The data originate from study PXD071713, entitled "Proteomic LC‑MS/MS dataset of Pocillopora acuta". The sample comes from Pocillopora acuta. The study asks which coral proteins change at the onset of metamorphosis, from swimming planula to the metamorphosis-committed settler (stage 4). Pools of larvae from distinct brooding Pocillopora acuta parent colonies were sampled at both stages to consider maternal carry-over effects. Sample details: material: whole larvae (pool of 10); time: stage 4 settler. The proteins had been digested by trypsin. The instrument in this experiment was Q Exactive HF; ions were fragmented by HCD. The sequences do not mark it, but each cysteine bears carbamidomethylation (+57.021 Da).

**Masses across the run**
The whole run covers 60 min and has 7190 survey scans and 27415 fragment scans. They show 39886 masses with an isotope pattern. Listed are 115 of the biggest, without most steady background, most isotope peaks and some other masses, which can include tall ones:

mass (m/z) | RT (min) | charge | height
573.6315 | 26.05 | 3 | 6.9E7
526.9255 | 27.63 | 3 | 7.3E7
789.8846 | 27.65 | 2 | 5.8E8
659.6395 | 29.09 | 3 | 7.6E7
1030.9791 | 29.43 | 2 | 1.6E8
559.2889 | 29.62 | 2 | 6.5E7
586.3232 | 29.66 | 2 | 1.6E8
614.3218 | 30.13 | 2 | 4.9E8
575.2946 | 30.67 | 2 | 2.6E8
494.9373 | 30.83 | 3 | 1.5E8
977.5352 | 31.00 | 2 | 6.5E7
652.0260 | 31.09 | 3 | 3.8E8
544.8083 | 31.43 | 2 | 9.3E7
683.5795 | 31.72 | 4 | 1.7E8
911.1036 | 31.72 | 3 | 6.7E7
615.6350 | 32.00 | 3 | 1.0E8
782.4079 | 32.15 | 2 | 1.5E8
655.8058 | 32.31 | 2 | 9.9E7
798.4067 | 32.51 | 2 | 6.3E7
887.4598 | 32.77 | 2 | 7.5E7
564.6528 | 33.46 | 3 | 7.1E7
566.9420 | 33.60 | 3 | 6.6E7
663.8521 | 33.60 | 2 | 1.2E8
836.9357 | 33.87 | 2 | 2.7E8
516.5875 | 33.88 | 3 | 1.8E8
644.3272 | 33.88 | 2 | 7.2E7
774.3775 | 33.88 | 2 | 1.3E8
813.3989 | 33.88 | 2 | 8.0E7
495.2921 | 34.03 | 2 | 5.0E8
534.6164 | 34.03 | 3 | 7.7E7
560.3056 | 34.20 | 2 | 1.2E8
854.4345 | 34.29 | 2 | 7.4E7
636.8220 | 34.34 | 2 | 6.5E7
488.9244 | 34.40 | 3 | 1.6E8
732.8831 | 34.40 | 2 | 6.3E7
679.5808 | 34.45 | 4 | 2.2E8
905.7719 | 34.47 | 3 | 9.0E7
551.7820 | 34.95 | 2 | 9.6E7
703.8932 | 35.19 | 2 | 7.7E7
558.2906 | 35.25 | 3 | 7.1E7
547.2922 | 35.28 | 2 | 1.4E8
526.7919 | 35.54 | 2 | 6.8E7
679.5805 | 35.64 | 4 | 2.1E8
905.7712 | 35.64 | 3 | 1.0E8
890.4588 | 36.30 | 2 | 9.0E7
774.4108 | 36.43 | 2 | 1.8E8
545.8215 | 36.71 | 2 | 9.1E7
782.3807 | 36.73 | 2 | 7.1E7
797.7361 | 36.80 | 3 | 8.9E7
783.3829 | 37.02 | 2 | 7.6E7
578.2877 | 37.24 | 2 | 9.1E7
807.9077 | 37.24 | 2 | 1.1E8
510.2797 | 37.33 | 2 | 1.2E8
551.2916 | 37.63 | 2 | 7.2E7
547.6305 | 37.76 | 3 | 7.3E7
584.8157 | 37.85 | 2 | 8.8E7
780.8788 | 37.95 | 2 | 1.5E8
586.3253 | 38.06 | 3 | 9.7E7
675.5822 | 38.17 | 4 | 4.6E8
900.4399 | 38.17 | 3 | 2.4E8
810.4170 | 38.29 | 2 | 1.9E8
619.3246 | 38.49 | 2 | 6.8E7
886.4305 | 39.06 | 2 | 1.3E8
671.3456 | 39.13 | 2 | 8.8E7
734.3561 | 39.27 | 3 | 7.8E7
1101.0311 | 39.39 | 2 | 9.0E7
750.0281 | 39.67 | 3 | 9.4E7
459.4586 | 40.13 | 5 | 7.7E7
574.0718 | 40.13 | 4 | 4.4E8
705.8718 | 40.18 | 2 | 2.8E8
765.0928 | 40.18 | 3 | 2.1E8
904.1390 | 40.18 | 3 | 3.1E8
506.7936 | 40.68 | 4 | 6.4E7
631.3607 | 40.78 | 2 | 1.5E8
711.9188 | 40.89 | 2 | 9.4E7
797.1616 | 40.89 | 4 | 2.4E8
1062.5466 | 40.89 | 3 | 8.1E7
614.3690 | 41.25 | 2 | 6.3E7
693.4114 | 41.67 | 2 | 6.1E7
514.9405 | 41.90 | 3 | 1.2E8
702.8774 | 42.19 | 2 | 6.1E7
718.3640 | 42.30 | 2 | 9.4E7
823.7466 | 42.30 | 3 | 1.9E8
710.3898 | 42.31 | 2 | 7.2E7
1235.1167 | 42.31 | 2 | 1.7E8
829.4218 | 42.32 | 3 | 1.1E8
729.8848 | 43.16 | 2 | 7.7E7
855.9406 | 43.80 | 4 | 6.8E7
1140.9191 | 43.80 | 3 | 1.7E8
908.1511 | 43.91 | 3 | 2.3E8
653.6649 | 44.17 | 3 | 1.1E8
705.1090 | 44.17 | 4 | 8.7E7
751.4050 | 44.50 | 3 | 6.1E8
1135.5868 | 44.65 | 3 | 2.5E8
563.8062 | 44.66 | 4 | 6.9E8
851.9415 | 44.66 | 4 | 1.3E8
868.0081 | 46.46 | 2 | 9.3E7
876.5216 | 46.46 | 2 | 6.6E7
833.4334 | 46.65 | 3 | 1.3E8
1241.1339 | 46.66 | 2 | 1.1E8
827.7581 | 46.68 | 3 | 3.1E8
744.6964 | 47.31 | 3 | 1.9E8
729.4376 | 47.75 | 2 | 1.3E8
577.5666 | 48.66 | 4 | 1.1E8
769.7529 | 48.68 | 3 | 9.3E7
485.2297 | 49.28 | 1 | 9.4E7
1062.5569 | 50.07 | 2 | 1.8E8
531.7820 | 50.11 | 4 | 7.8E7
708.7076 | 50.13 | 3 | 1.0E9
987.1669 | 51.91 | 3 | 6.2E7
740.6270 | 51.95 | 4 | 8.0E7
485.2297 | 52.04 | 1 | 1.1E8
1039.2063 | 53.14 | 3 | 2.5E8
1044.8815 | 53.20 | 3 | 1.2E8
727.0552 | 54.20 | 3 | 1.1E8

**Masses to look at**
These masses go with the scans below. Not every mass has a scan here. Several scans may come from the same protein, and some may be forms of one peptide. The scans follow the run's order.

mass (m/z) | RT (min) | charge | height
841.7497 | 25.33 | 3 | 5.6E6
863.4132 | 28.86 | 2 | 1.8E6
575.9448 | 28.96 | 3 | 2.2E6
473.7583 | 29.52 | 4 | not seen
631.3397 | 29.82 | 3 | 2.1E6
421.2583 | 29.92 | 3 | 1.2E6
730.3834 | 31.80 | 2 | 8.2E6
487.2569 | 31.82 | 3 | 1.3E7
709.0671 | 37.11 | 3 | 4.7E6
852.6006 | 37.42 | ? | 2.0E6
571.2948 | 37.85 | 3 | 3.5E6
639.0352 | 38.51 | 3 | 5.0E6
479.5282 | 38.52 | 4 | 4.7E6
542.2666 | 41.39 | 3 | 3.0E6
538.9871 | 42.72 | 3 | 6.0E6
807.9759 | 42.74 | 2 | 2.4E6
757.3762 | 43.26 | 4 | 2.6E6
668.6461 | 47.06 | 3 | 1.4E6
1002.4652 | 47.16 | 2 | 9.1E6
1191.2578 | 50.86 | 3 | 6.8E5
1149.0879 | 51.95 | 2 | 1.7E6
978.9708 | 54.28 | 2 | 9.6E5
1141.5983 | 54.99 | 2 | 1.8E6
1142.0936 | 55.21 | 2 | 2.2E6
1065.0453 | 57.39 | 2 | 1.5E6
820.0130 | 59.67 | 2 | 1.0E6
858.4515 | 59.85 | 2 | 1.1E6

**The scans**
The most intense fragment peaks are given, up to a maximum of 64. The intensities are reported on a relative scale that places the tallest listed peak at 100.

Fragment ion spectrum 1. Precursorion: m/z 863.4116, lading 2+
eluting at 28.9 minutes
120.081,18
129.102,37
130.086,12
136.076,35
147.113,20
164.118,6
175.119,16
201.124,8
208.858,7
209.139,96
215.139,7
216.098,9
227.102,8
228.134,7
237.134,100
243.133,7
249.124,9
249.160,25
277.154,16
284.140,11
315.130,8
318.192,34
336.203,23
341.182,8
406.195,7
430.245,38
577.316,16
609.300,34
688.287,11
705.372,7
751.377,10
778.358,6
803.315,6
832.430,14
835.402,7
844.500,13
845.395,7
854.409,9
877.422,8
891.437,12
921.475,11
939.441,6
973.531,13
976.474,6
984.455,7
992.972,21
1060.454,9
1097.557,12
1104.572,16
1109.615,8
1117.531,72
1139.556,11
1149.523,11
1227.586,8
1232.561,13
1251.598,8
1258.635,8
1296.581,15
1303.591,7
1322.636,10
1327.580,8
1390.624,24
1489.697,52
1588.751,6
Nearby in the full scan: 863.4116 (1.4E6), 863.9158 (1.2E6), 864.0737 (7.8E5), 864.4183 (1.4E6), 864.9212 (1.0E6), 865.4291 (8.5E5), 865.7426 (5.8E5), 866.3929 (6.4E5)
Interpretation: HVVSADPEGEQFPWK (prob. 0.99)
From: Nucleoredoxin (pdam_00013998, A0A3M6TIK7, Pocillopora damicornis)
Peak identities: immonium F 120.081, y1-H2O 129.102, y1-NH3 130.086, y1 147.113, a2 209.139, int(PE) 227.102, b2 237.134, int(PW) 284.140, int(GEQ) 315.130, b3-H2O 318.192, b3 336.203, y3 430.245, y4 577.316, b6 609.300, y5 705.372, b8 835.402, p-H2O²⁺ 854.409, y7 891.437, y9 1117.531, b11 1149.523, y10 1232.561, b12 1296.581, y11 1303.591, y12 1390.624, y13 1489.697, y14 1588.751

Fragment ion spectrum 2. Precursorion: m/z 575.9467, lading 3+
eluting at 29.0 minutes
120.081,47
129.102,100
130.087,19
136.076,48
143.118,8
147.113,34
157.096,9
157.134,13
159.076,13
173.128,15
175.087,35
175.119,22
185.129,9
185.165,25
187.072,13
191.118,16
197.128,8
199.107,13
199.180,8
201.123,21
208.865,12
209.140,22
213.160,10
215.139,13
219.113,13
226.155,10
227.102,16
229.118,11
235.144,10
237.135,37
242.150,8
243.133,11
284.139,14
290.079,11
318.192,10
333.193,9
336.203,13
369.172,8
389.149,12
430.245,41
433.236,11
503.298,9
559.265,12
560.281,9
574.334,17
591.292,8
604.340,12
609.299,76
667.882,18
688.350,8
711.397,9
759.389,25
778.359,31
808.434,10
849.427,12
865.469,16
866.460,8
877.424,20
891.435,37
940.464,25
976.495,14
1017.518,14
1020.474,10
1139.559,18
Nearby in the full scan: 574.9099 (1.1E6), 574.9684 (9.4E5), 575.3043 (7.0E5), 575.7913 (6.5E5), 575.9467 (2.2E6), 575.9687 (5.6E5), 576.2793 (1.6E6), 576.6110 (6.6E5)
Same neutral mass as scan 1, at another charge and at about the same time. The peaks in common include that scan's b2, b3, b6, y1, y3 and y7.
Interpretation: HVVSADPEGEQFPWK (prob. 0.99)
From: Nucleoredoxin (pdam_00013998, A0A3M6TIK7, Pocillopora damicornis)
Peak identities: immonium F 120.081, y1-H2O 129.102, y1-NH3 130.087, y1 147.113, a2 209.140, b2 237.135, b3-H2O 318.192, y2 333.193, b3 336.203, y3 430.245, y9²⁺ 559.265, y4-NH3 560.281, b6-H2O 591.292, b6 609.299, y7 891.435, y8 1020.474

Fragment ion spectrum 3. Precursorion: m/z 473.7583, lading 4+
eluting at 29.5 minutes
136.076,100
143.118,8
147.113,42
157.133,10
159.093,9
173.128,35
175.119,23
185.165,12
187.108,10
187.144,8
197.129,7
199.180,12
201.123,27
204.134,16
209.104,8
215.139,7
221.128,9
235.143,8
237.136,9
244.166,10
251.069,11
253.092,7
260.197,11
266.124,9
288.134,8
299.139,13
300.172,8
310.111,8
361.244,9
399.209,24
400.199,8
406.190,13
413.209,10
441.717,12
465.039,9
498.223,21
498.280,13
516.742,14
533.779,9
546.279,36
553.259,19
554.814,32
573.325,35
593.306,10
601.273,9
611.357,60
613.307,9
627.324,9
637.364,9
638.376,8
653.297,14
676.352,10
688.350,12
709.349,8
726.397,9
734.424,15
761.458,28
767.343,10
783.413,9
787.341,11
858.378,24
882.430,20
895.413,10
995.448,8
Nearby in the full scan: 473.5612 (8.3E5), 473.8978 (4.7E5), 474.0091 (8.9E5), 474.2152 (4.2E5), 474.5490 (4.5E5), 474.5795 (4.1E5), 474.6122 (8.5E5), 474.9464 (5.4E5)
Interpretation: IGAHTFVVAIGHDPDTLK at M+1 (prob. 0.99)
From: VWFA domain-containing protein (pdam_00010588, A0A3M6UUD8, Pocillopora damicornis)
Peak identities: a2 143.118, y1 147.113, y2 260.197, y3 361.244, y7²⁺ 413.209, y8²⁺ 441.717, y10²⁺ 533.779, y5 573.325, y17³⁺ 593.306, b6 627.324, y6 688.350, b7 726.397, y8 882.430

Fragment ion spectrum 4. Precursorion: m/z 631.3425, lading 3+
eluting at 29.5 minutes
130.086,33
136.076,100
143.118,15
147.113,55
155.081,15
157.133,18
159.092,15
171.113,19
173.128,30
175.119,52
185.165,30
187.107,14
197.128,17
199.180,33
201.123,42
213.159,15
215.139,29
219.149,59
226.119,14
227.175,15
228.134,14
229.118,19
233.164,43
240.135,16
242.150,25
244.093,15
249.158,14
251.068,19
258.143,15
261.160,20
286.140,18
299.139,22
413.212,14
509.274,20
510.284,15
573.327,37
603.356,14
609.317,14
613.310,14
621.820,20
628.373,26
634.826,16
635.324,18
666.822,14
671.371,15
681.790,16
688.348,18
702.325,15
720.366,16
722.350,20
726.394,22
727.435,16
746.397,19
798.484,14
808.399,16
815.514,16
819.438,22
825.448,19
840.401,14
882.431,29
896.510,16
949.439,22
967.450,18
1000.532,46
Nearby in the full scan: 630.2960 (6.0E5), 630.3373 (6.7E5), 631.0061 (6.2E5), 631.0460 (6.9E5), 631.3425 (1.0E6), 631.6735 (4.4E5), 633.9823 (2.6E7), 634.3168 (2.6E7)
Interpretation: IGAHTFVVAIGHDPDTLK at M+1 (prob. 0.99)
From: VWFA domain-containing protein (pdam_00010588, A0A3M6UUD8, Pocillopora damicornis)
Peak identities: y1-NH3 130.086, a2 143.118, y1 147.113, b2 171.113, b3 242.150, y7²⁺ 413.212, y5 573.327, b6-H2O 609.317, y6 688.348, b7 726.394, y7-NH3 808.399, b8 825.448, y8 882.431, b9 896.510

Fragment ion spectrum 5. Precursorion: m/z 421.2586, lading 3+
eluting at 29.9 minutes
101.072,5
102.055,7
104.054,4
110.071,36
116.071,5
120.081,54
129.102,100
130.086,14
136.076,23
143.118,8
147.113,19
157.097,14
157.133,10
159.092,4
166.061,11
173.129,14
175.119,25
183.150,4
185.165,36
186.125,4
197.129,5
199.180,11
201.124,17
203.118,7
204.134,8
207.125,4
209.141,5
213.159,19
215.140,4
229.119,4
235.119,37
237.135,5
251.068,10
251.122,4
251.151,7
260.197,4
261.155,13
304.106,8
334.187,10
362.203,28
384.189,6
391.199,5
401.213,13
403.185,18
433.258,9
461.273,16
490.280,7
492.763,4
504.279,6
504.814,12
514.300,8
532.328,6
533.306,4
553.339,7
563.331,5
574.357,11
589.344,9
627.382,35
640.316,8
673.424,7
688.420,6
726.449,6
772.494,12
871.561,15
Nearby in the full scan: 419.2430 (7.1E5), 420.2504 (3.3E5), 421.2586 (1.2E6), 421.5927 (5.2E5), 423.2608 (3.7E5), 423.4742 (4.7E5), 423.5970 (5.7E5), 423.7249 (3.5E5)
Interpretation: GVPHVVVLVTGGK (prob. 0.99)
From: VWFA domain-containing protein (pdam_00010588, A0A3M6UUD8, Pocillopora damicornis)
Peak identities: immonium H 110.071, a2 129.102, y1-NH3 130.086, y1 147.113, b2 157.097, y2-H2O 186.125, y2 204.134, y3 261.155, int(VPH) 334.187, y4 362.203, int(VPHV) 433.258, y5 461.273, b5 490.280, y10²⁺ 504.814, int(PHVVV) 532.328, y11²⁺ 553.339, y6 574.357, b6 589.344, y7 673.424, b7 688.420, y8 772.494, y9 871.561

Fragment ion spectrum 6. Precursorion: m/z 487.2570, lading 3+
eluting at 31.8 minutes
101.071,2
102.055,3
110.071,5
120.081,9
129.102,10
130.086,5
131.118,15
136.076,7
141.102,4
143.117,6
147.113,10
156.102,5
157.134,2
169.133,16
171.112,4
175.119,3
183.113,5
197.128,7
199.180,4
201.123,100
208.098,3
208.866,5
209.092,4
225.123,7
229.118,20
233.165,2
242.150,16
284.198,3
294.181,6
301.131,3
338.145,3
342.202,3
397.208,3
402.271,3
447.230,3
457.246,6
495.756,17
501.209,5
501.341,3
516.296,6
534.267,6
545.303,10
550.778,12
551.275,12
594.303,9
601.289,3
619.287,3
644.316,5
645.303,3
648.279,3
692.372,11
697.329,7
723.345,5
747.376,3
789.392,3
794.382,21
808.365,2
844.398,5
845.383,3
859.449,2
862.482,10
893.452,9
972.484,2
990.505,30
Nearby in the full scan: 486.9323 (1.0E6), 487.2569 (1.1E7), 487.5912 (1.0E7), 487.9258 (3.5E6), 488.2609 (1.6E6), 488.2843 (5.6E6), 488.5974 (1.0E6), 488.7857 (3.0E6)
Interpretation: DIIQPVAEHYFK (prob. 0.99)
From: Nucleoredoxin (pdam_00013998, A0A3M6TIK7, Pocillopora damicornis)
Peak identities: immonium Q 101.071, immonium E 102.055, immonium H 110.071, immonium F 120.081, y1-H2O 129.102, y1-NH3 130.086, immonium Y 136.076, int(VA-CO) 143.117, y1 147.113, int(PV-CO) 169.133, int(VA) 171.112, int(PV) 197.128, a2 201.123, b2 229.118, int(IQ) 242.150, y2 294.181, int(HY) 301.131, int(AEH) 338.145, b3 342.202, int(PVAE) 397.208, y7²⁺ 447.230, y3 457.246, y8²⁺ 495.756, int(AEHY) 501.209, int(PVAEH) 534.267, y9-H2O²⁺ 550.778, y9-NH3²⁺ 551.275, y4 594.303, int(PVAEHY) 697.329, y5 723.345, y6 794.382, y7 893.452, y8-H2O 972.484, y8 990.505

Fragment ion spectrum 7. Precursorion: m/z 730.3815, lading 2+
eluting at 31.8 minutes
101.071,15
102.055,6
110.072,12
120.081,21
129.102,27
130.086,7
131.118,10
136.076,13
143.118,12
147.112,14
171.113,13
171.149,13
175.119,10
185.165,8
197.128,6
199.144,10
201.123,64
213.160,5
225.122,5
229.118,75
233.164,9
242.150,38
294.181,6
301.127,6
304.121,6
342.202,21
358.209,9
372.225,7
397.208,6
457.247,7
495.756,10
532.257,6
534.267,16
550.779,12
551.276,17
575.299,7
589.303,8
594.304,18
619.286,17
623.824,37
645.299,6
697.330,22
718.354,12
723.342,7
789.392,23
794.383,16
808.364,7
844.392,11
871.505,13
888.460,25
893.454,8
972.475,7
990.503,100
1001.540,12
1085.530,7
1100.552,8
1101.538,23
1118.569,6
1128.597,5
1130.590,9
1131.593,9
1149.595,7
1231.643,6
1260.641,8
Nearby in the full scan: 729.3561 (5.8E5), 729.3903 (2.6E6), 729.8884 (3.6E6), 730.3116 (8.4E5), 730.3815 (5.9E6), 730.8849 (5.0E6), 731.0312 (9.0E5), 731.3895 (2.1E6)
Same neutral mass as scan 6, at another charge and at about the same time. Recurring here: that scan's y2, y3, y4, y5, y6, y7, y8 and y8²⁺.
Interpretation: DIIQPVAEHYFK (prob. 0.99)
From: Nucleoredoxin (pdam_00013998, A0A3M6TIK7, Pocillopora damicornis)
Peak identities: immonium Q 101.071, immonium E 102.055, immonium H 110.072, immonium F 120.081, y1-H2O 129.102, y1-NH3 130.086, immonium Y 136.076, int(VA-CO) 143.118, y1 147.112, int(VA) 171.113, int(PV) 197.128, a2 201.123, b2 229.118, int(IQ) 242.150, y2 294.181, int(HY) 301.127, b3 342.202, int(PVAE) 397.208, y3 457.247, y8²⁺ 495.756, int(PVAEH) 534.267, y9-H2O²⁺ 550.779, y9-NH3²⁺ 551.276, y4 594.304, int(PVAEHY) 697.330, y5 723.342, y6 794.383, y7 893.454, y8 990.503, y9-H2O 1100.552, y9-NH3 1101.538, y9 1118.569, y10 1231.643

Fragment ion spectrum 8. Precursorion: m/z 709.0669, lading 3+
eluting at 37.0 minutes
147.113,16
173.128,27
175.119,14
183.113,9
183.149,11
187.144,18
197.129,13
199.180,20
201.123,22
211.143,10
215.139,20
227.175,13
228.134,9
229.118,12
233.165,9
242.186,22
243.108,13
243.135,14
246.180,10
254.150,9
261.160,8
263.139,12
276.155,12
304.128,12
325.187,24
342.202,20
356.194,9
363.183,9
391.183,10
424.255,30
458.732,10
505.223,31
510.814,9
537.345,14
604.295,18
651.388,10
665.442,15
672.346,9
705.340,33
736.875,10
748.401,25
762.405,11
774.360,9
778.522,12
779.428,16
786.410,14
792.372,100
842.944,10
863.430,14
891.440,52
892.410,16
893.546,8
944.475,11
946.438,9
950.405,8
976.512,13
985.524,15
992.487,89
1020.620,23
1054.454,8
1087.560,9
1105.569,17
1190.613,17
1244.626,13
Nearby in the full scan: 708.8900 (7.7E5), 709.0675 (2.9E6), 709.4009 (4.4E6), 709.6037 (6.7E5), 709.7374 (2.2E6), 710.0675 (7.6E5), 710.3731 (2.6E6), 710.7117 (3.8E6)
Interpretation: LKPLNVINQLTVSTVNDEK (prob. 0.99)
From: Nucleoredoxin (pdam_00013998, A0A3M6TIK7, Pocillopora damicornis)
Peak identities: y1 147.113, int(TV-CO) 173.128, int(TV-H2O) 183.113, int(PL-CO) 183.149, int(LT-CO) 187.144, int(LT-H2O) 197.129, int(TV) 201.123, int(PL) 211.143, int(LT) 215.139, int(LN) 228.134, b2 242.186, int(NQ) 243.108, y2 276.155, int(PLN) 325.187, int(INQ) 356.194, y3 391.183, int(PLNV) 424.255, y4 505.223, b9²⁺ 510.814, y5 604.295, y6 705.340, y7-H2O 774.360, b7 778.522, y7 792.372, y8 891.440, y9 992.487, b9 1020.620, y10-H2O 1087.560, y10 1105.569

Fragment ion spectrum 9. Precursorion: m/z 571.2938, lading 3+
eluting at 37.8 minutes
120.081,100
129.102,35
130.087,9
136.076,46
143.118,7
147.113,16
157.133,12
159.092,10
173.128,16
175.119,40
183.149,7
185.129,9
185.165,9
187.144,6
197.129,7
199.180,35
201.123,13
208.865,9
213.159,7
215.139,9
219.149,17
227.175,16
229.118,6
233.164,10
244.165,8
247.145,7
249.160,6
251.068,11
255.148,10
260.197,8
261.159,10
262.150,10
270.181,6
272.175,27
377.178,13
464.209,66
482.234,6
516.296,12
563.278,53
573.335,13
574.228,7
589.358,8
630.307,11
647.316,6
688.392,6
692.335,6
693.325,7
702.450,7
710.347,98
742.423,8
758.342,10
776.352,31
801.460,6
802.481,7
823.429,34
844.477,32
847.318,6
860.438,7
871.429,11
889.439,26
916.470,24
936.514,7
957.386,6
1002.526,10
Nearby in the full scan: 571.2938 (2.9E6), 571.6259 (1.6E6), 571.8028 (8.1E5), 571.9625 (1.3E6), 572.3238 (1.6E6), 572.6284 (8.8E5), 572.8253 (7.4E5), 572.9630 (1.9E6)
Interpretation: EKGNAFEIIFVSSDR (prob. 0.99)
From: Nucleoredoxin (pdam_00013998, A0A3M6TIK7, Pocillopora damicornis)
Peak identities: immonium F 120.081, y1 175.119, int(II-CO) 199.180, int(FV-CO) 219.149, int(II) 227.175, int(IF-CO) 233.164, int(FV) 247.145, int(IF) 261.159, y3 377.178, y4 464.209, b5-H2O 482.234, y5 563.278, b6 647.316, y6-H2O 692.335, y6-NH3 693.325, y6 710.347, b7-H2O 758.342, b7 776.352, y7 823.429, b8-H2O 871.429, b8 889.439, y8 936.514, b9 1002.526

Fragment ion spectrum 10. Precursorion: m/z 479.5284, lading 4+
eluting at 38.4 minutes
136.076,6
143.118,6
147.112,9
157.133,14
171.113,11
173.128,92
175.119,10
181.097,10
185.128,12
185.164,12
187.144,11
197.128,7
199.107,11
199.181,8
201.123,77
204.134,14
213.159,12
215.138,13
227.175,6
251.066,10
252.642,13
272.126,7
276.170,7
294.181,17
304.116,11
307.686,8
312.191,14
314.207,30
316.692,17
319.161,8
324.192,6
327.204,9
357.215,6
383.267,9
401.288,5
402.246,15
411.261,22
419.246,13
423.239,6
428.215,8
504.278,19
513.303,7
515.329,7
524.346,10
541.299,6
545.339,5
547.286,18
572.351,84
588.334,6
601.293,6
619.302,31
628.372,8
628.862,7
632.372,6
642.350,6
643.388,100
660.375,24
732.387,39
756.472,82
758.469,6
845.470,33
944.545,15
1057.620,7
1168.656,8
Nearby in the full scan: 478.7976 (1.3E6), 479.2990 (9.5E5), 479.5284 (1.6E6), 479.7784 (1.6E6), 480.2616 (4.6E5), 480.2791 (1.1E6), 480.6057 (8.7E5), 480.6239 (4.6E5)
Interpretation: FKVDGIPTLVILDGKDGK (prob. 0.99)
From: Nucleoredoxin (pdam_00013998, A0A3M6TIK7, Pocillopora damicornis)
Peak identities: y1 147.112, y2 204.134, y5²⁺ 252.642, int(VDG) 272.126, b2 276.170, int(IPT-H2O) 294.181, int(IPT) 312.191, int(TLV) 314.207, y3 319.161, int(PTLV) 411.261, y12³⁺ 419.246, y8²⁺ 423.239, y5 504.278, int(PTLVI) 524.346, b5 547.286, y6-H2O 601.293, y6 619.302, y12²⁺ 628.372, a6 632.372, b6 660.375, y7 732.387, y8 845.470, y9 944.545, y10 1057.620

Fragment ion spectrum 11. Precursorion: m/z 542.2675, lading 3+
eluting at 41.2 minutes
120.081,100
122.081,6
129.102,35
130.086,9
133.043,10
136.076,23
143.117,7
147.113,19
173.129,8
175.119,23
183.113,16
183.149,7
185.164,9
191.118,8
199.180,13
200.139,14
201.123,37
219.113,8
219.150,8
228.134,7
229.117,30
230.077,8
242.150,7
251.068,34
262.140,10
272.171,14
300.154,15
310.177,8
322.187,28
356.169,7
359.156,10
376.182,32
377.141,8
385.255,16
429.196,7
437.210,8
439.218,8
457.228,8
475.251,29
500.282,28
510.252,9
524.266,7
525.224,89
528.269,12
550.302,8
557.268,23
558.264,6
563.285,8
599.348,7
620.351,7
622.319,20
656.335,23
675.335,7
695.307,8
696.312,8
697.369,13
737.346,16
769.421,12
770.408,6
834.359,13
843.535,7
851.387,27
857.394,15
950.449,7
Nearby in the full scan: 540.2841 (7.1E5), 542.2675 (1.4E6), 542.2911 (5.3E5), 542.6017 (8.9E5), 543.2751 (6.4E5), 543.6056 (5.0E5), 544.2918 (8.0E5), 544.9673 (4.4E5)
Interpretation: EVVEAFVNDFVNDK (prob. 0.99)
From: Nucleoredoxin (pdam_00013998, A0A3M6TIK7, Pocillopora damicornis)
Peak identities: immonium F 120.081, y1-H2O 129.102, y1-NH3 130.086, y1 147.113, a2 201.123, b2 229.117, y2 262.140, int(VEA) 300.154, b3-H2O 310.177, y3-NH3 359.156, y3 376.182, b4-H2O 439.218, b4 457.228, y4 475.251, b5-H2O 510.252, b5 528.269, y5 622.319, b6 675.335, y6 737.346, y7-NH3 834.359, y7 851.387, y8 950.449
Likely also present: IRDGDVLCFIDFR, charge 3, m/z 542.61; its peaks: y1 175.119, y2 322.187, y3 437.210, y4 550.302, b5 557.268, b6 656.335, y5 697.369, b7 769.421, y6 857.394

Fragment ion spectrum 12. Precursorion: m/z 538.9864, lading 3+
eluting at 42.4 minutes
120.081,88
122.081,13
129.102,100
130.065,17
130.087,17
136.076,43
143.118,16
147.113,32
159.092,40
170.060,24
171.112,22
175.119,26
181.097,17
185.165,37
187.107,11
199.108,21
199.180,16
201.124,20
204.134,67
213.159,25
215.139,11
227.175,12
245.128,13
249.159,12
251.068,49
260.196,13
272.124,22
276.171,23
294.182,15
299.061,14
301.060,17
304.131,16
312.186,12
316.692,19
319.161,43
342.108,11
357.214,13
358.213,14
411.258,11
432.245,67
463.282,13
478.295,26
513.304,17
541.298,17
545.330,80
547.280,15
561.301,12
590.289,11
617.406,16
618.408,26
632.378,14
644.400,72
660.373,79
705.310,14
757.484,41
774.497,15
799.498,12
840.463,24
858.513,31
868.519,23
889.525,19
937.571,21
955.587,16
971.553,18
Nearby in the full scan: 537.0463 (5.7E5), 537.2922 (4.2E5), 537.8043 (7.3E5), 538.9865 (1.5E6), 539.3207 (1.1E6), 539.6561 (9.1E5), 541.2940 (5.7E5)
Compared with scan 10, this peptide measures about 300.15 Da lighter. Shared peaks include that scan's b2, b6, y1, y2 and y3. Shifted by that mass, divided by the ion's charge: scan 10's y7 to 432.245 (y4 here), y8 to 545.330 (y5 here), y9 to 644.400 (y6 here), y10 to 757.484 (y7 here), y12²⁺ to 478.295 (y9²⁺ here).
Interpretation: FKVDGIPTLVILDGK (prob. 0.99)
From: Nucleoredoxin (pdam_00013998, A0A3M6TIK7, Pocillopora damicornis)
Peak identities: immonium F 120.081, y1-H2O 129.102, y1-NH3 130.087, int(GI-CO) 143.118, y1 147.113, int(GI) 171.112, int(PT-H2O) 181.097, int(LV-CO) 185.165, y2-NH3 187.107, int(PT) 199.108, int(IL-CO) 199.180, y2 204.134, int(LV) 213.159, int(TL) 215.139, int(IL) 227.175, int(VDG) 272.124, b2 276.171, y3 319.161, b3-NH3 358.213, int(PTLV) 411.258, y4 432.245, y9²⁺ 478.295, y5 545.330, a6 632.378, y6 644.400, b6 660.373, y7 757.484, b8-H2O 840.463, y9-H2O 937.571, y9 955.587, b9 971.553

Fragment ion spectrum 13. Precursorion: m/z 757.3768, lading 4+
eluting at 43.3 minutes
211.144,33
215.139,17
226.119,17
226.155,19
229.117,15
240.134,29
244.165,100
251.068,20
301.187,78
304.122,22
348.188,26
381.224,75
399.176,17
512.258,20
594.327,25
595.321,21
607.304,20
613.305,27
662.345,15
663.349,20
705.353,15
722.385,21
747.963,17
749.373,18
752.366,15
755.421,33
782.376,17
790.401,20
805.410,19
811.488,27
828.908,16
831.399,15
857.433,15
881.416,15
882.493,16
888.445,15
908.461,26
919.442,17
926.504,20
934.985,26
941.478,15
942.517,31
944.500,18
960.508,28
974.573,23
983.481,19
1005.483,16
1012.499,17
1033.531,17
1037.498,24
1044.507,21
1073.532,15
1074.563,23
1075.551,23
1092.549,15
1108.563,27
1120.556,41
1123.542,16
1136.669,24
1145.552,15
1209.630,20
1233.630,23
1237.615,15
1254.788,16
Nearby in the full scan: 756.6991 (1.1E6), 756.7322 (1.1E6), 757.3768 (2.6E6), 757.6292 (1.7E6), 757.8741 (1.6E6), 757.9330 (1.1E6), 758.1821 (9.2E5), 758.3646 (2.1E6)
Interpretation: GHGFITPDDGGKDIFVHISDIEGEFVPK (prob. 0.90)
From: CSD domain-containing protein (pdam_00004525, A0A3M6V2E1, Pocillopora damicornis)
Peak identities: y2-H2O 226.155, y2 244.165, b4 399.176, b5 512.258, b6 613.305, y7 805.410, b16²⁺ 828.908, b17-H2O²⁺ 888.445, y9 1033.531, y20-H2O²⁺ 1092.549, y10 1120.556, y11 1233.630

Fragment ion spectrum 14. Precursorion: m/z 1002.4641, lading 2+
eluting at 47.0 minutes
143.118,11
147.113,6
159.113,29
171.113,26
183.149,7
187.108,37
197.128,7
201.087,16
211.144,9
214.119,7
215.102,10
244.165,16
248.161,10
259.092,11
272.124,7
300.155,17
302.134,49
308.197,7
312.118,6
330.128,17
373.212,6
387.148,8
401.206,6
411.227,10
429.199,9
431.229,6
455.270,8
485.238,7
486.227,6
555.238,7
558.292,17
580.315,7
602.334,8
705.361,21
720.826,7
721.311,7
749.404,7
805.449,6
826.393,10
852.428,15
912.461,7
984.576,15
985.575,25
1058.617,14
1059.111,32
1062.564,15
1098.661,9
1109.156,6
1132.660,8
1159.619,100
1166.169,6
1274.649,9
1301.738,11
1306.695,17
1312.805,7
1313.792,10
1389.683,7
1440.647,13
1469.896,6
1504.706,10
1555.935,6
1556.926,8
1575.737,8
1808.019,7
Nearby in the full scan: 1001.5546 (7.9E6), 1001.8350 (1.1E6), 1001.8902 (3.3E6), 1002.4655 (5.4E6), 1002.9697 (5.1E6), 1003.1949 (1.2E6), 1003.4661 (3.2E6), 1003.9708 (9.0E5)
Interpretation: VAEEADDDPPLFFFYTK (prob. 0.99)
From: Nucleoredoxin (pdam_00013998, A0A3M6TIK7, Pocillopora damicornis)
Peak identities: a2 143.118, y1 147.113, b2 171.113, y2 248.161, b3 300.155, int(PPL) 308.197, int(AEE-H2O) 312.118, int(AEE) 330.128, a4 401.206, y3 411.227, b4 429.199, y4 558.292, y9²⁺ 580.315, int(PPLFF) 602.334, y5 705.361, int(PPLFFF) 749.404, y6 852.428, y8 1062.564, y9 1159.619, y10 1274.649, y11 1389.683, y12 1504.706, y13 1575.737

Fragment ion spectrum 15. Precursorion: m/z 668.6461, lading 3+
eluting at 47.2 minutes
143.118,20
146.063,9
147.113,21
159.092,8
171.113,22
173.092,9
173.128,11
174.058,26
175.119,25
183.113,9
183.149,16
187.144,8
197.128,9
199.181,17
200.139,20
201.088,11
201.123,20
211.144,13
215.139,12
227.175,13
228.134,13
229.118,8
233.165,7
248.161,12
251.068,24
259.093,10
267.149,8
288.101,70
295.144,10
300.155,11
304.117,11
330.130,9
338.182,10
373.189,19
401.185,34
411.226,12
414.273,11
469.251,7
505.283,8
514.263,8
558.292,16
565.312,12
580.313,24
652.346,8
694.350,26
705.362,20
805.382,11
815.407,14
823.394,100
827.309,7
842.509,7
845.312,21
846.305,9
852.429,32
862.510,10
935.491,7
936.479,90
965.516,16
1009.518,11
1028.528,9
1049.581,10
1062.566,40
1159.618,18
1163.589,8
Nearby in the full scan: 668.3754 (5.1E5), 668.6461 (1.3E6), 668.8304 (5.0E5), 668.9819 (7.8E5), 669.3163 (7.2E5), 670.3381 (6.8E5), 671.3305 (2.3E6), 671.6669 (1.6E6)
Same neutral mass as scan 14, at another charge and at about the same time. The peaks in common include scan 14's y2, y3, y4, y5, y6, y8, y9 and y9²⁺.
Interpretation: VAEEADDDPPLFFFYTK (prob. 0.99)
From: Nucleoredoxin (pdam_00013998, A0A3M6TIK7, Pocillopora damicornis)
Peak identities: a2 143.118, y1 147.113, b2 171.113, y2 248.161, b3 300.155, int(AEE) 330.130, y3 411.226, int(PLFF) 505.283, y4 558.292, y9²⁺ 580.313, int(PLFFF) 652.346, y5 705.362, int(PLFFFY) 815.407, b8-H2O 827.309, b8 845.312, y6 852.429, y7 965.516, y8 1062.566, y9 1159.618

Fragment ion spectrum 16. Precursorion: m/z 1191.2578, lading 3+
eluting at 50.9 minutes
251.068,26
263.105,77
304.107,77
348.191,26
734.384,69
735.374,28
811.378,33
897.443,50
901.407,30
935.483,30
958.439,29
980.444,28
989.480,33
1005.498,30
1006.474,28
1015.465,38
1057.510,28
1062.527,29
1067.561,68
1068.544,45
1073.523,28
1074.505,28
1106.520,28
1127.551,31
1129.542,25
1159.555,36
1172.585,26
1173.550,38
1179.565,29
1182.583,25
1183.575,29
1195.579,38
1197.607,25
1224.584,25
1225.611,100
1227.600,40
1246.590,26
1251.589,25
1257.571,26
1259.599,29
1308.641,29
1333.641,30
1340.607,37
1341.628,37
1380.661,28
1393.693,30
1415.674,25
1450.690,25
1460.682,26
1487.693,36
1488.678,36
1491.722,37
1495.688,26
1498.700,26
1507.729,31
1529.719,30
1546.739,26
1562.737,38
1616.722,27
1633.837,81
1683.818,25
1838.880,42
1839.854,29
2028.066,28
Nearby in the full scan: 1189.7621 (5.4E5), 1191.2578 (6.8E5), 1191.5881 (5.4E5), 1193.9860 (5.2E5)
Interpretation: YALVGIEFNDHPNPAM[Oxidation]FEQALQGLYPIGYER at M+3 (prob. 0.35); or YALVGIEFNDHPNPAM[Oxidation]FEQALQ[Deamidated]GLYPIGYER at M+2 (prob. 0.10); or YALVGIEFNDHPN[Deamidated]PAM[Oxidation]FEQALQGLYPIGYER at M+2 (prob. 0.05); or none of these (prob. 0.50)
Either deamidation, or the instrument picked a heavier isotope.
From: VWFA domain-containing protein (pdam_00010588, A0A3M6UUD8, Pocillopora damicornis), if the peptide is right
Peak identities, assuming the first: b3 348.191, y6 734.384, b15-NH3²⁺ 811.378, y7 897.443, b17-NH3²⁺ 958.439, y9 1067.561, b22²⁺ 1251.589, b11 1259.599

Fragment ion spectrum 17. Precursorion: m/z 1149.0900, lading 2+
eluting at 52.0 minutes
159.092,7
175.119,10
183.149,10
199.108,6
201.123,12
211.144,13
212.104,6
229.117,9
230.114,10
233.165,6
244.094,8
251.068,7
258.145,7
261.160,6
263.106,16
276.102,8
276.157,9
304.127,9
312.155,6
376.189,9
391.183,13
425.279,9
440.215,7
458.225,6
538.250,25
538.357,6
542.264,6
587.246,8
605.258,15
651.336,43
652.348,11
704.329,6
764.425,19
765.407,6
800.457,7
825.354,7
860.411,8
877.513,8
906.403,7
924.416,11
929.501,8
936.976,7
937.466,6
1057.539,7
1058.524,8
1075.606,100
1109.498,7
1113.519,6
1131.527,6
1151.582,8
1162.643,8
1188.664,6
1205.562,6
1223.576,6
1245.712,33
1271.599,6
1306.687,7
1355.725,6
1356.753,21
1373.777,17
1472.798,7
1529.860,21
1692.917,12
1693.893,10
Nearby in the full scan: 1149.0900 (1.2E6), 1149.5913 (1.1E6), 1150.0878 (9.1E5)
Interpretation: DLTQM[Oxidation]YGVQGIPTLILFDEK (prob. 0.99)
From: Nucleoredoxin (pdam_00013998, A0A3M6TIK7, Pocillopora damicornis)
Peak identities: int(IP-CO) 183.149, int(PT) 199.108, a2 201.123, int(IP) 211.144, int(TQ-H2O) 212.104, b2 229.117, int(TQ) 230.114, int(LF-CO) 233.165, y2-H2O 258.145, int(LF) 261.160, int(QM[Oxidation]) 276.102, y2 276.157, b3-H2O 312.155, int(LFD) 376.189, y3 391.183, int(IPTL) 425.279, b4-H2O 440.215, b4 458.225, y4 538.250, int(PTLIL) 538.357, b5-H2O 587.246, b5 605.258, y5 651.336, b6-CH4SO 704.329, y6 764.425, b7 825.354, b8-CH4SO 860.411, y7 877.513, b8-H2O 906.403, b8 924.416, y9 1075.606, b10 1109.498, b11-NH3 1205.562, y11 1245.712, y12-NH3 1356.753, y12 1373.777, y14 1529.860, y15 1692.917

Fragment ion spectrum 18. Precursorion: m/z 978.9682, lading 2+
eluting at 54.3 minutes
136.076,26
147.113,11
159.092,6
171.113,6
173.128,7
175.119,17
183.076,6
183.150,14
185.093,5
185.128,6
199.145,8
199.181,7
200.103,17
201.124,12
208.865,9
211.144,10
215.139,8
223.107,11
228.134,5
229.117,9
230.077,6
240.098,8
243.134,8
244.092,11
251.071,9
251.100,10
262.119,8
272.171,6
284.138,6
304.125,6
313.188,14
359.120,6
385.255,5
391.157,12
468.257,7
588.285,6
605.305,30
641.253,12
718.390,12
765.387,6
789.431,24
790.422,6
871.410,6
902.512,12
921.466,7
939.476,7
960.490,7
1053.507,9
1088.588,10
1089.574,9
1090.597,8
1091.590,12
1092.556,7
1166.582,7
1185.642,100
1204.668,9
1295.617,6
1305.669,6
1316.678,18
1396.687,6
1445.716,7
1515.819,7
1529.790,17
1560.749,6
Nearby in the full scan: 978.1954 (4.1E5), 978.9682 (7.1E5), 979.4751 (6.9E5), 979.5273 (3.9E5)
Interpretation: SYFNEMPWIALPFADR (prob. 0.99)
From: Nucleoredoxin (pdam_00013998, A0A3M6TIK7, Pocillopora damicornis)
Peak identities: immonium Y 136.076, immonium W 159.092, y1 175.119, int(LP-CO) 183.150, int(IA) 185.128, int(LP) 211.144, a2 223.107, int(NE) 244.092, b2 251.100, int(FN) 262.119, int(PW) 284.138, int(PWIA) 468.257, y5-NH3 588.285, y5 605.305, b5 641.253, y6 718.390, y7 789.431, y8 902.512, y9 1088.588, y10 1185.642, y11 1316.678, y12 1445.716

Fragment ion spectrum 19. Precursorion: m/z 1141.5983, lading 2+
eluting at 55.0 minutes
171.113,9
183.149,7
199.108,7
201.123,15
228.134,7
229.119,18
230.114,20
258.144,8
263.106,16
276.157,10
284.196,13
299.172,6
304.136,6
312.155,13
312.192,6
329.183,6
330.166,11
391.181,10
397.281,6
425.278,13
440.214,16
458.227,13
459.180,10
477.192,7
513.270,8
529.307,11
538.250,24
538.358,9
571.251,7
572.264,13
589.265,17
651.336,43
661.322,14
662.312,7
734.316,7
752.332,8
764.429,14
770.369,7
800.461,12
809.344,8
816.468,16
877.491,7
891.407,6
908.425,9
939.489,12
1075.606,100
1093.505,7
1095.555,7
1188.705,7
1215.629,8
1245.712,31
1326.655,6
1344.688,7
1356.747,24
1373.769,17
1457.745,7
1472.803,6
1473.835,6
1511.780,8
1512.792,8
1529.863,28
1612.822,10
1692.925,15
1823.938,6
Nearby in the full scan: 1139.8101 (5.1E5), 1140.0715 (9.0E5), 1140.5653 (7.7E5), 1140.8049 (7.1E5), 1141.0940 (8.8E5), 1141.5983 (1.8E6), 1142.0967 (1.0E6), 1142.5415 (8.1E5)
Interpretation: DLTQMYGVQGIPTLILFDEK at M+1 (prob. 0.99)
From: Nucleoredoxin (pdam_00013998, A0A3M6TIK7, Pocillopora damicornis)
Peak identities: int(GI) 171.113, int(PT) 199.108, a2 201.123, int(VQ) 228.134, b2 229.119, int(TQ) 230.114, y2-H2O 258.144, int(FD) 263.106, y2 276.157, int(QGI) 299.172, b3-H2O 312.155, int(IPT) 312.192, b3 330.166, y3 391.181, int(IPTL) 425.278, b4-H2O 440.214, b4 458.227, y4 538.250, int(PTLIL) 538.358, b5-H2O 571.251, b5 589.265, y5 651.336, b6-H2O 734.316, b6 752.332, y6 764.429, b7 809.344, y7 877.491, b8-NH3 891.407, b8 908.425, y9 1075.606, b10 1093.505, y10 1188.705, y11 1245.712, y12-NH3 1356.747, y12 1373.769, y14 1529.863, b15-H2O 1612.822, y15 1692.925, y16 1823.938

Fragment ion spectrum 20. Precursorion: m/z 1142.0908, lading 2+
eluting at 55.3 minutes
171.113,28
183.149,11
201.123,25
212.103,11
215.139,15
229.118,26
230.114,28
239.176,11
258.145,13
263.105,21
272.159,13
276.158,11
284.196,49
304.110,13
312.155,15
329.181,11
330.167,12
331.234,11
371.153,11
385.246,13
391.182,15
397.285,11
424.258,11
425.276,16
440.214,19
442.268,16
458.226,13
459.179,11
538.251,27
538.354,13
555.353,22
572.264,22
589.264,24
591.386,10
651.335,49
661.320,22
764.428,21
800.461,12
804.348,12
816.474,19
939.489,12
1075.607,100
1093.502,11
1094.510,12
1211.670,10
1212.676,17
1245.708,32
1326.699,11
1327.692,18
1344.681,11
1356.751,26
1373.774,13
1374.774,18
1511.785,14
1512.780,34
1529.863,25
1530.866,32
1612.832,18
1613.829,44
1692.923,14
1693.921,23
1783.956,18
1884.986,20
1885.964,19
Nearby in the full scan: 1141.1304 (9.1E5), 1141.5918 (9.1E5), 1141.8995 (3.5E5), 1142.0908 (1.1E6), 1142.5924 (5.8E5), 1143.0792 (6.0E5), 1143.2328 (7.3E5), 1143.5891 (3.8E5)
Interpretation: DLTQMYGVQGIPTLILFDEK at M+2 (prob. 0.99)
From: Nucleoredoxin (pdam_00013998, A0A3M6TIK7, Pocillopora damicornis)
Peak identities: int(GI) 171.113, a2 201.123, int(TQ-H2O) 212.103, int(LT) 215.139, b2 229.118, int(TQ) 230.114, y2-H2O 258.145, int(FD) 263.105, y2 276.158, b3-H2O 312.155, b3 330.167, y3 391.182, int(IPTL) 425.276, b4-H2O 440.214, b4 458.226, y4 538.251, b5 589.264, y5 651.335, y6 764.428, y9 1075.607, b10 1093.502, b10+i 1094.510, y11 1245.708, y12-NH3 1356.751, y12 1373.774, y12+i 1374.774, y14 1529.863, y14+i 1530.866, b15-H2O 1612.832, b15-NH3 1613.829, y15 1692.923, y15+i 1693.921

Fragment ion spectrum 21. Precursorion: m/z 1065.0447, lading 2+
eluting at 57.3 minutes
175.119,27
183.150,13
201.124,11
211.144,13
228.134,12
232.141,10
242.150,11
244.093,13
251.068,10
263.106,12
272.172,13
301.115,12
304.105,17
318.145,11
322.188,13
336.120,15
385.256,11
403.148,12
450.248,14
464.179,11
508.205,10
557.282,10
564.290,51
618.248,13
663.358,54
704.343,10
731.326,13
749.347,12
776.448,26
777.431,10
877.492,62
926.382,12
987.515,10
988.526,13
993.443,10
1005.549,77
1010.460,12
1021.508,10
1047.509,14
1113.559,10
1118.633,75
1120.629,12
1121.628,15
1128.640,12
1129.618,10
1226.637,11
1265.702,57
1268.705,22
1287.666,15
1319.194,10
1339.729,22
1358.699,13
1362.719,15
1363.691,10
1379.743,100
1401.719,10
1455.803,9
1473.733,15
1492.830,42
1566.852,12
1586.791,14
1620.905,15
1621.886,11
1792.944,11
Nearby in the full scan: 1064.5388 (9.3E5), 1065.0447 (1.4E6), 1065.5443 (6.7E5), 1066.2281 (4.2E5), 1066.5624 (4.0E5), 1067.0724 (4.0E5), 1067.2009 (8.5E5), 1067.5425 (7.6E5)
Interpretation: ATYGDQLNFLQTIVNQFR at M+1 (prob. 0.99)
From: VWFA domain-containing protein (pdam_00010588, A0A3M6UUD8, Pocillopora damicornis)
Peak identities: y1 175.119, int(LN) 228.134, int(QL) 242.150, int(DQ) 244.093, int(GDQ) 301.115, b3-H2O 318.145, y2 322.188, int(YGD) 336.120, y3 450.248, int(YGDQ) 464.179, b5 508.205, y4 564.290, b6-H2O 618.248, y5 663.358, b7 749.347, y6 776.448, y7 877.492, y8-NH3 988.526, b9-NH3 993.443, y8 1005.549, b9 1010.460, y9 1118.633, y10 1265.702, y11-NH3 1362.719, y11 1379.743, y12 1492.830, y15 1792.944

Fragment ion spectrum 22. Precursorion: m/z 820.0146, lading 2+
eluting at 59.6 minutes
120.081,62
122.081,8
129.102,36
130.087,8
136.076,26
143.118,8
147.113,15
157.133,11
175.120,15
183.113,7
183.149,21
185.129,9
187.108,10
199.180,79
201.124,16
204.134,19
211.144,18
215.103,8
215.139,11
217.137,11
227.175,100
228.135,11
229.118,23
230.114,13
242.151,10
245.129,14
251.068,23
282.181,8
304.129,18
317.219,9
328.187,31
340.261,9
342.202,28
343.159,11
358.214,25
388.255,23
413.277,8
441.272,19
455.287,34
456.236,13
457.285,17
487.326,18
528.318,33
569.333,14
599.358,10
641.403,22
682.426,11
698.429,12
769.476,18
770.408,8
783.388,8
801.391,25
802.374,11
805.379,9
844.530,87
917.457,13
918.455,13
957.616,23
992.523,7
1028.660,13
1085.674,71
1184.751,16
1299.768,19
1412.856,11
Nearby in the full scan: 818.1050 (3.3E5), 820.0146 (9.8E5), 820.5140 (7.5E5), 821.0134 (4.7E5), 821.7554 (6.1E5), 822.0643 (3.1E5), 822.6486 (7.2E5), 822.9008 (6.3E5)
Interpretation: LLLDVGALPFIVAIGK (prob. 0.99)
From: VWFA domain-containing protein (pdam_00010588, A0A3M6UUD8, Pocillopora damicornis)
Peak identities: immonium F 120.081, y1-H2O 129.102, y1-NH3 130.087, y1 147.113, int(AL-CO) 157.133, int(LP-CO) 183.149, int(AL) 185.129, y2-NH3 187.108, a2 199.180, int(LD-CO) 201.124, y2 204.134, int(LP) 211.144, int(DV) 215.103, b2 227.175, int(VGA) 228.135, int(LD) 229.118, int(GAL) 242.151, int(PF) 245.129, int(ALP) 282.181, y3 317.219, int(LDV) 328.187, b3 340.261, int(LLD) 342.202, int(DVGA) 343.159, int(LPF) 358.214, y4 388.255, int(LLDV) 441.272, b4 455.287, int(PFIV) 457.285, y5 487.326, int(PFIVA) 528.318, int(PFIVAI) 641.403, y8 844.530, y9 957.616, y10 1028.660, y11 1085.674, y12 1184.751, y13 1299.768, y14 1412.856

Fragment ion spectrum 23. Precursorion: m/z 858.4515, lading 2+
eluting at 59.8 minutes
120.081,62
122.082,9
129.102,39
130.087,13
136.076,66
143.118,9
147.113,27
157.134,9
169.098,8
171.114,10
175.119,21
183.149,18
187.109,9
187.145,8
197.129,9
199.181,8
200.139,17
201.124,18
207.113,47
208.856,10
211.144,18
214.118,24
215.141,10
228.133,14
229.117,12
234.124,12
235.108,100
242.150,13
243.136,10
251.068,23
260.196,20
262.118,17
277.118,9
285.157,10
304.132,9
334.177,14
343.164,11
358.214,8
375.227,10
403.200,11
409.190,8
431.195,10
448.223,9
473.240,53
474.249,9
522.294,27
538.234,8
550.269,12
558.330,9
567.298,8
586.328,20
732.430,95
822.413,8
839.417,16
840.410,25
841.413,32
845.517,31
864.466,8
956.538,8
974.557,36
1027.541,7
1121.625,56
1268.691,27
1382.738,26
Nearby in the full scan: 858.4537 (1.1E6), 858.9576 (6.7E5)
Interpretation: YAVNFFELPIFDIK (prob. 0.99)
From: VWFA domain-containing protein (pdam_00010588, A0A3M6UUD8, Pocillopora damicornis)
Peak identities: immonium F 120.081, y1-H2O 129.102, y1-NH3 130.087, immonium Y 136.076, int(AV-CO) 143.118, y1 147.113, int(AV) 171.114, int(LP-CO) 183.149, int(DI-CO) 201.124, a2 207.113, int(LP) 211.144, int(VN) 214.118, int(EL-CO) 215.141, int(DI) 229.117, int(NF-CO) 234.124, b2 235.108, int(EL) 243.136, y2 260.196, int(NF) 262.118, int(FE) 277.118, int(AVN) 285.157, b3 334.177, int(PIF) 358.214, y3 375.227, int(NFF) 409.190, b4-NH3 431.195, b4 448.223, int(PIFD) 473.240, y4 522.294, int(NFFE) 538.234, int(PIFDI) 586.328, y6 732.430, y7 845.517, y8-H2O 956.538, y8 974.557, y9 1121.625, y10 1268.691, y11 1382.738

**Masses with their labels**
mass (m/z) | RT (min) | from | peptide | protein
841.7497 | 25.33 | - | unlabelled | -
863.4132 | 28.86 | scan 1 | HVVSADPEGEQFPWK | Nucleoredoxin (A0A3M6TIK7)
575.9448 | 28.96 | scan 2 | HVVSADPEGEQFPWK | Nucleoredoxin (A0A3M6TIK7)
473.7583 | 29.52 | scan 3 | IGAHTFVVAIGHDPDTLK at M+1 | VWFA domain-containing protein (A0A3M6UUD8)
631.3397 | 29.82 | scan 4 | IGAHTFVVAIGHDPDTLK at M+1 | VWFA domain-containing protein (A0A3M6UUD8)
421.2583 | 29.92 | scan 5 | GVPHVVVLVTGGK | VWFA domain-containing protein (A0A3M6UUD8)
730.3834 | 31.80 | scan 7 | DIIQPVAEHYFK | Nucleoredoxin (A0A3M6TIK7)
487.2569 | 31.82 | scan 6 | DIIQPVAEHYFK | Nucleoredoxin (A0A3M6TIK7)
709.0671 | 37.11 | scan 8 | LKPLNVINQLTVSTVNDEK | Nucleoredoxin (A0A3M6TIK7)
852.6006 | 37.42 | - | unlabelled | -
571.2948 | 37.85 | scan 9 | EKGNAFEIIFVSSDR | Nucleoredoxin (A0A3M6TIK7)
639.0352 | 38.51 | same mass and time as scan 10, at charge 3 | FKVDGIPTLVILDGKDGK | Nucleoredoxin (A0A3M6TIK7)
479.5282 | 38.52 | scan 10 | FKVDGIPTLVILDGKDGK | Nucleoredoxin (A0A3M6TIK7)
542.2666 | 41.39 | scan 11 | EVVEAFVNDFVNDK | Nucleoredoxin (A0A3M6TIK7)
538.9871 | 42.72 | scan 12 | FKVDGIPTLVILDGK | Nucleoredoxin (A0A3M6TIK7)
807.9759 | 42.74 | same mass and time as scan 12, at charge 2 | FKVDGIPTLVILDGK | Nucleoredoxin (A0A3M6TIK7)
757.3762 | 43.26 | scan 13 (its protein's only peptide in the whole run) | GHGFITPDDGGKDIFVHISDIEGEFVPK | CSD domain-containing protein (A0A3M6V2E1) (rests on one peptide)
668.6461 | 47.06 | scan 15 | VAEEADDDPPLFFFYTK | Nucleoredoxin (A0A3M6TIK7)
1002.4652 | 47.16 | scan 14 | VAEEADDDPPLFFFYTK | Nucleoredoxin (A0A3M6TIK7)
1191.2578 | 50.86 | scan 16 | YALVGIEFNDHPNPAM[Oxidation]FEQALQGLYPIGYER at M+3 (only a guess) | VWFA domain-containing protein (A0A3M6UUD8), if the peptide is right
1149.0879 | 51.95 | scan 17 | DLTQM[Oxidation]YGVQGIPTLILFDEK | Nucleoredoxin (A0A3M6TIK7)
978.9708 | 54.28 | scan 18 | SYFNEMPWIALPFADR | Nucleoredoxin (A0A3M6TIK7)
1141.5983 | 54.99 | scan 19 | DLTQMYGVQGIPTLILFDEK at M+1 | Nucleoredoxin (A0A3M6TIK7)
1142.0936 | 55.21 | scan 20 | DLTQMYGVQGIPTLILFDEK at M+2 | Nucleoredoxin (A0A3M6TIK7)
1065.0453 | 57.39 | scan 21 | ATYGDQLNFLQTIVNQFR at M+1 | VWFA domain-containing protein (A0A3M6UUD8)
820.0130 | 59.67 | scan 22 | LLLDVGALPFIVAIGK | VWFA domain-containing protein (A0A3M6UUD8)
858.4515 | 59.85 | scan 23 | YAVNFFELPIFDIK | VWFA domain-containing protein (A0A3M6UUD8)

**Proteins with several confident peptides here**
- Scans 1, 2, 6, 7, 8, 9, 10, 11, 12, 14, 15, 17, 18, 19 and 20: 10 peptides of Nucleoredoxin (pdam_00013998, A0A3M6TIK7, Pocillopora damicornis). These scans cover residues 81-96, 106-123, 204-218, 244-263, 273-306, 324-352 and 399-412 of its 421 residues.
- Scans 3, 4, 5, 21, 22 and 23: 5 peptides of VWFA domain-containing protein (pdam_00010588, A0A3M6UUD8, Pocillopora damicornis). These scans cover residues 248-265, 3184-3196, 3216-3233, 3467-3480 and 3607-3622 of its 5133 residues. Scan 16 may belong here too.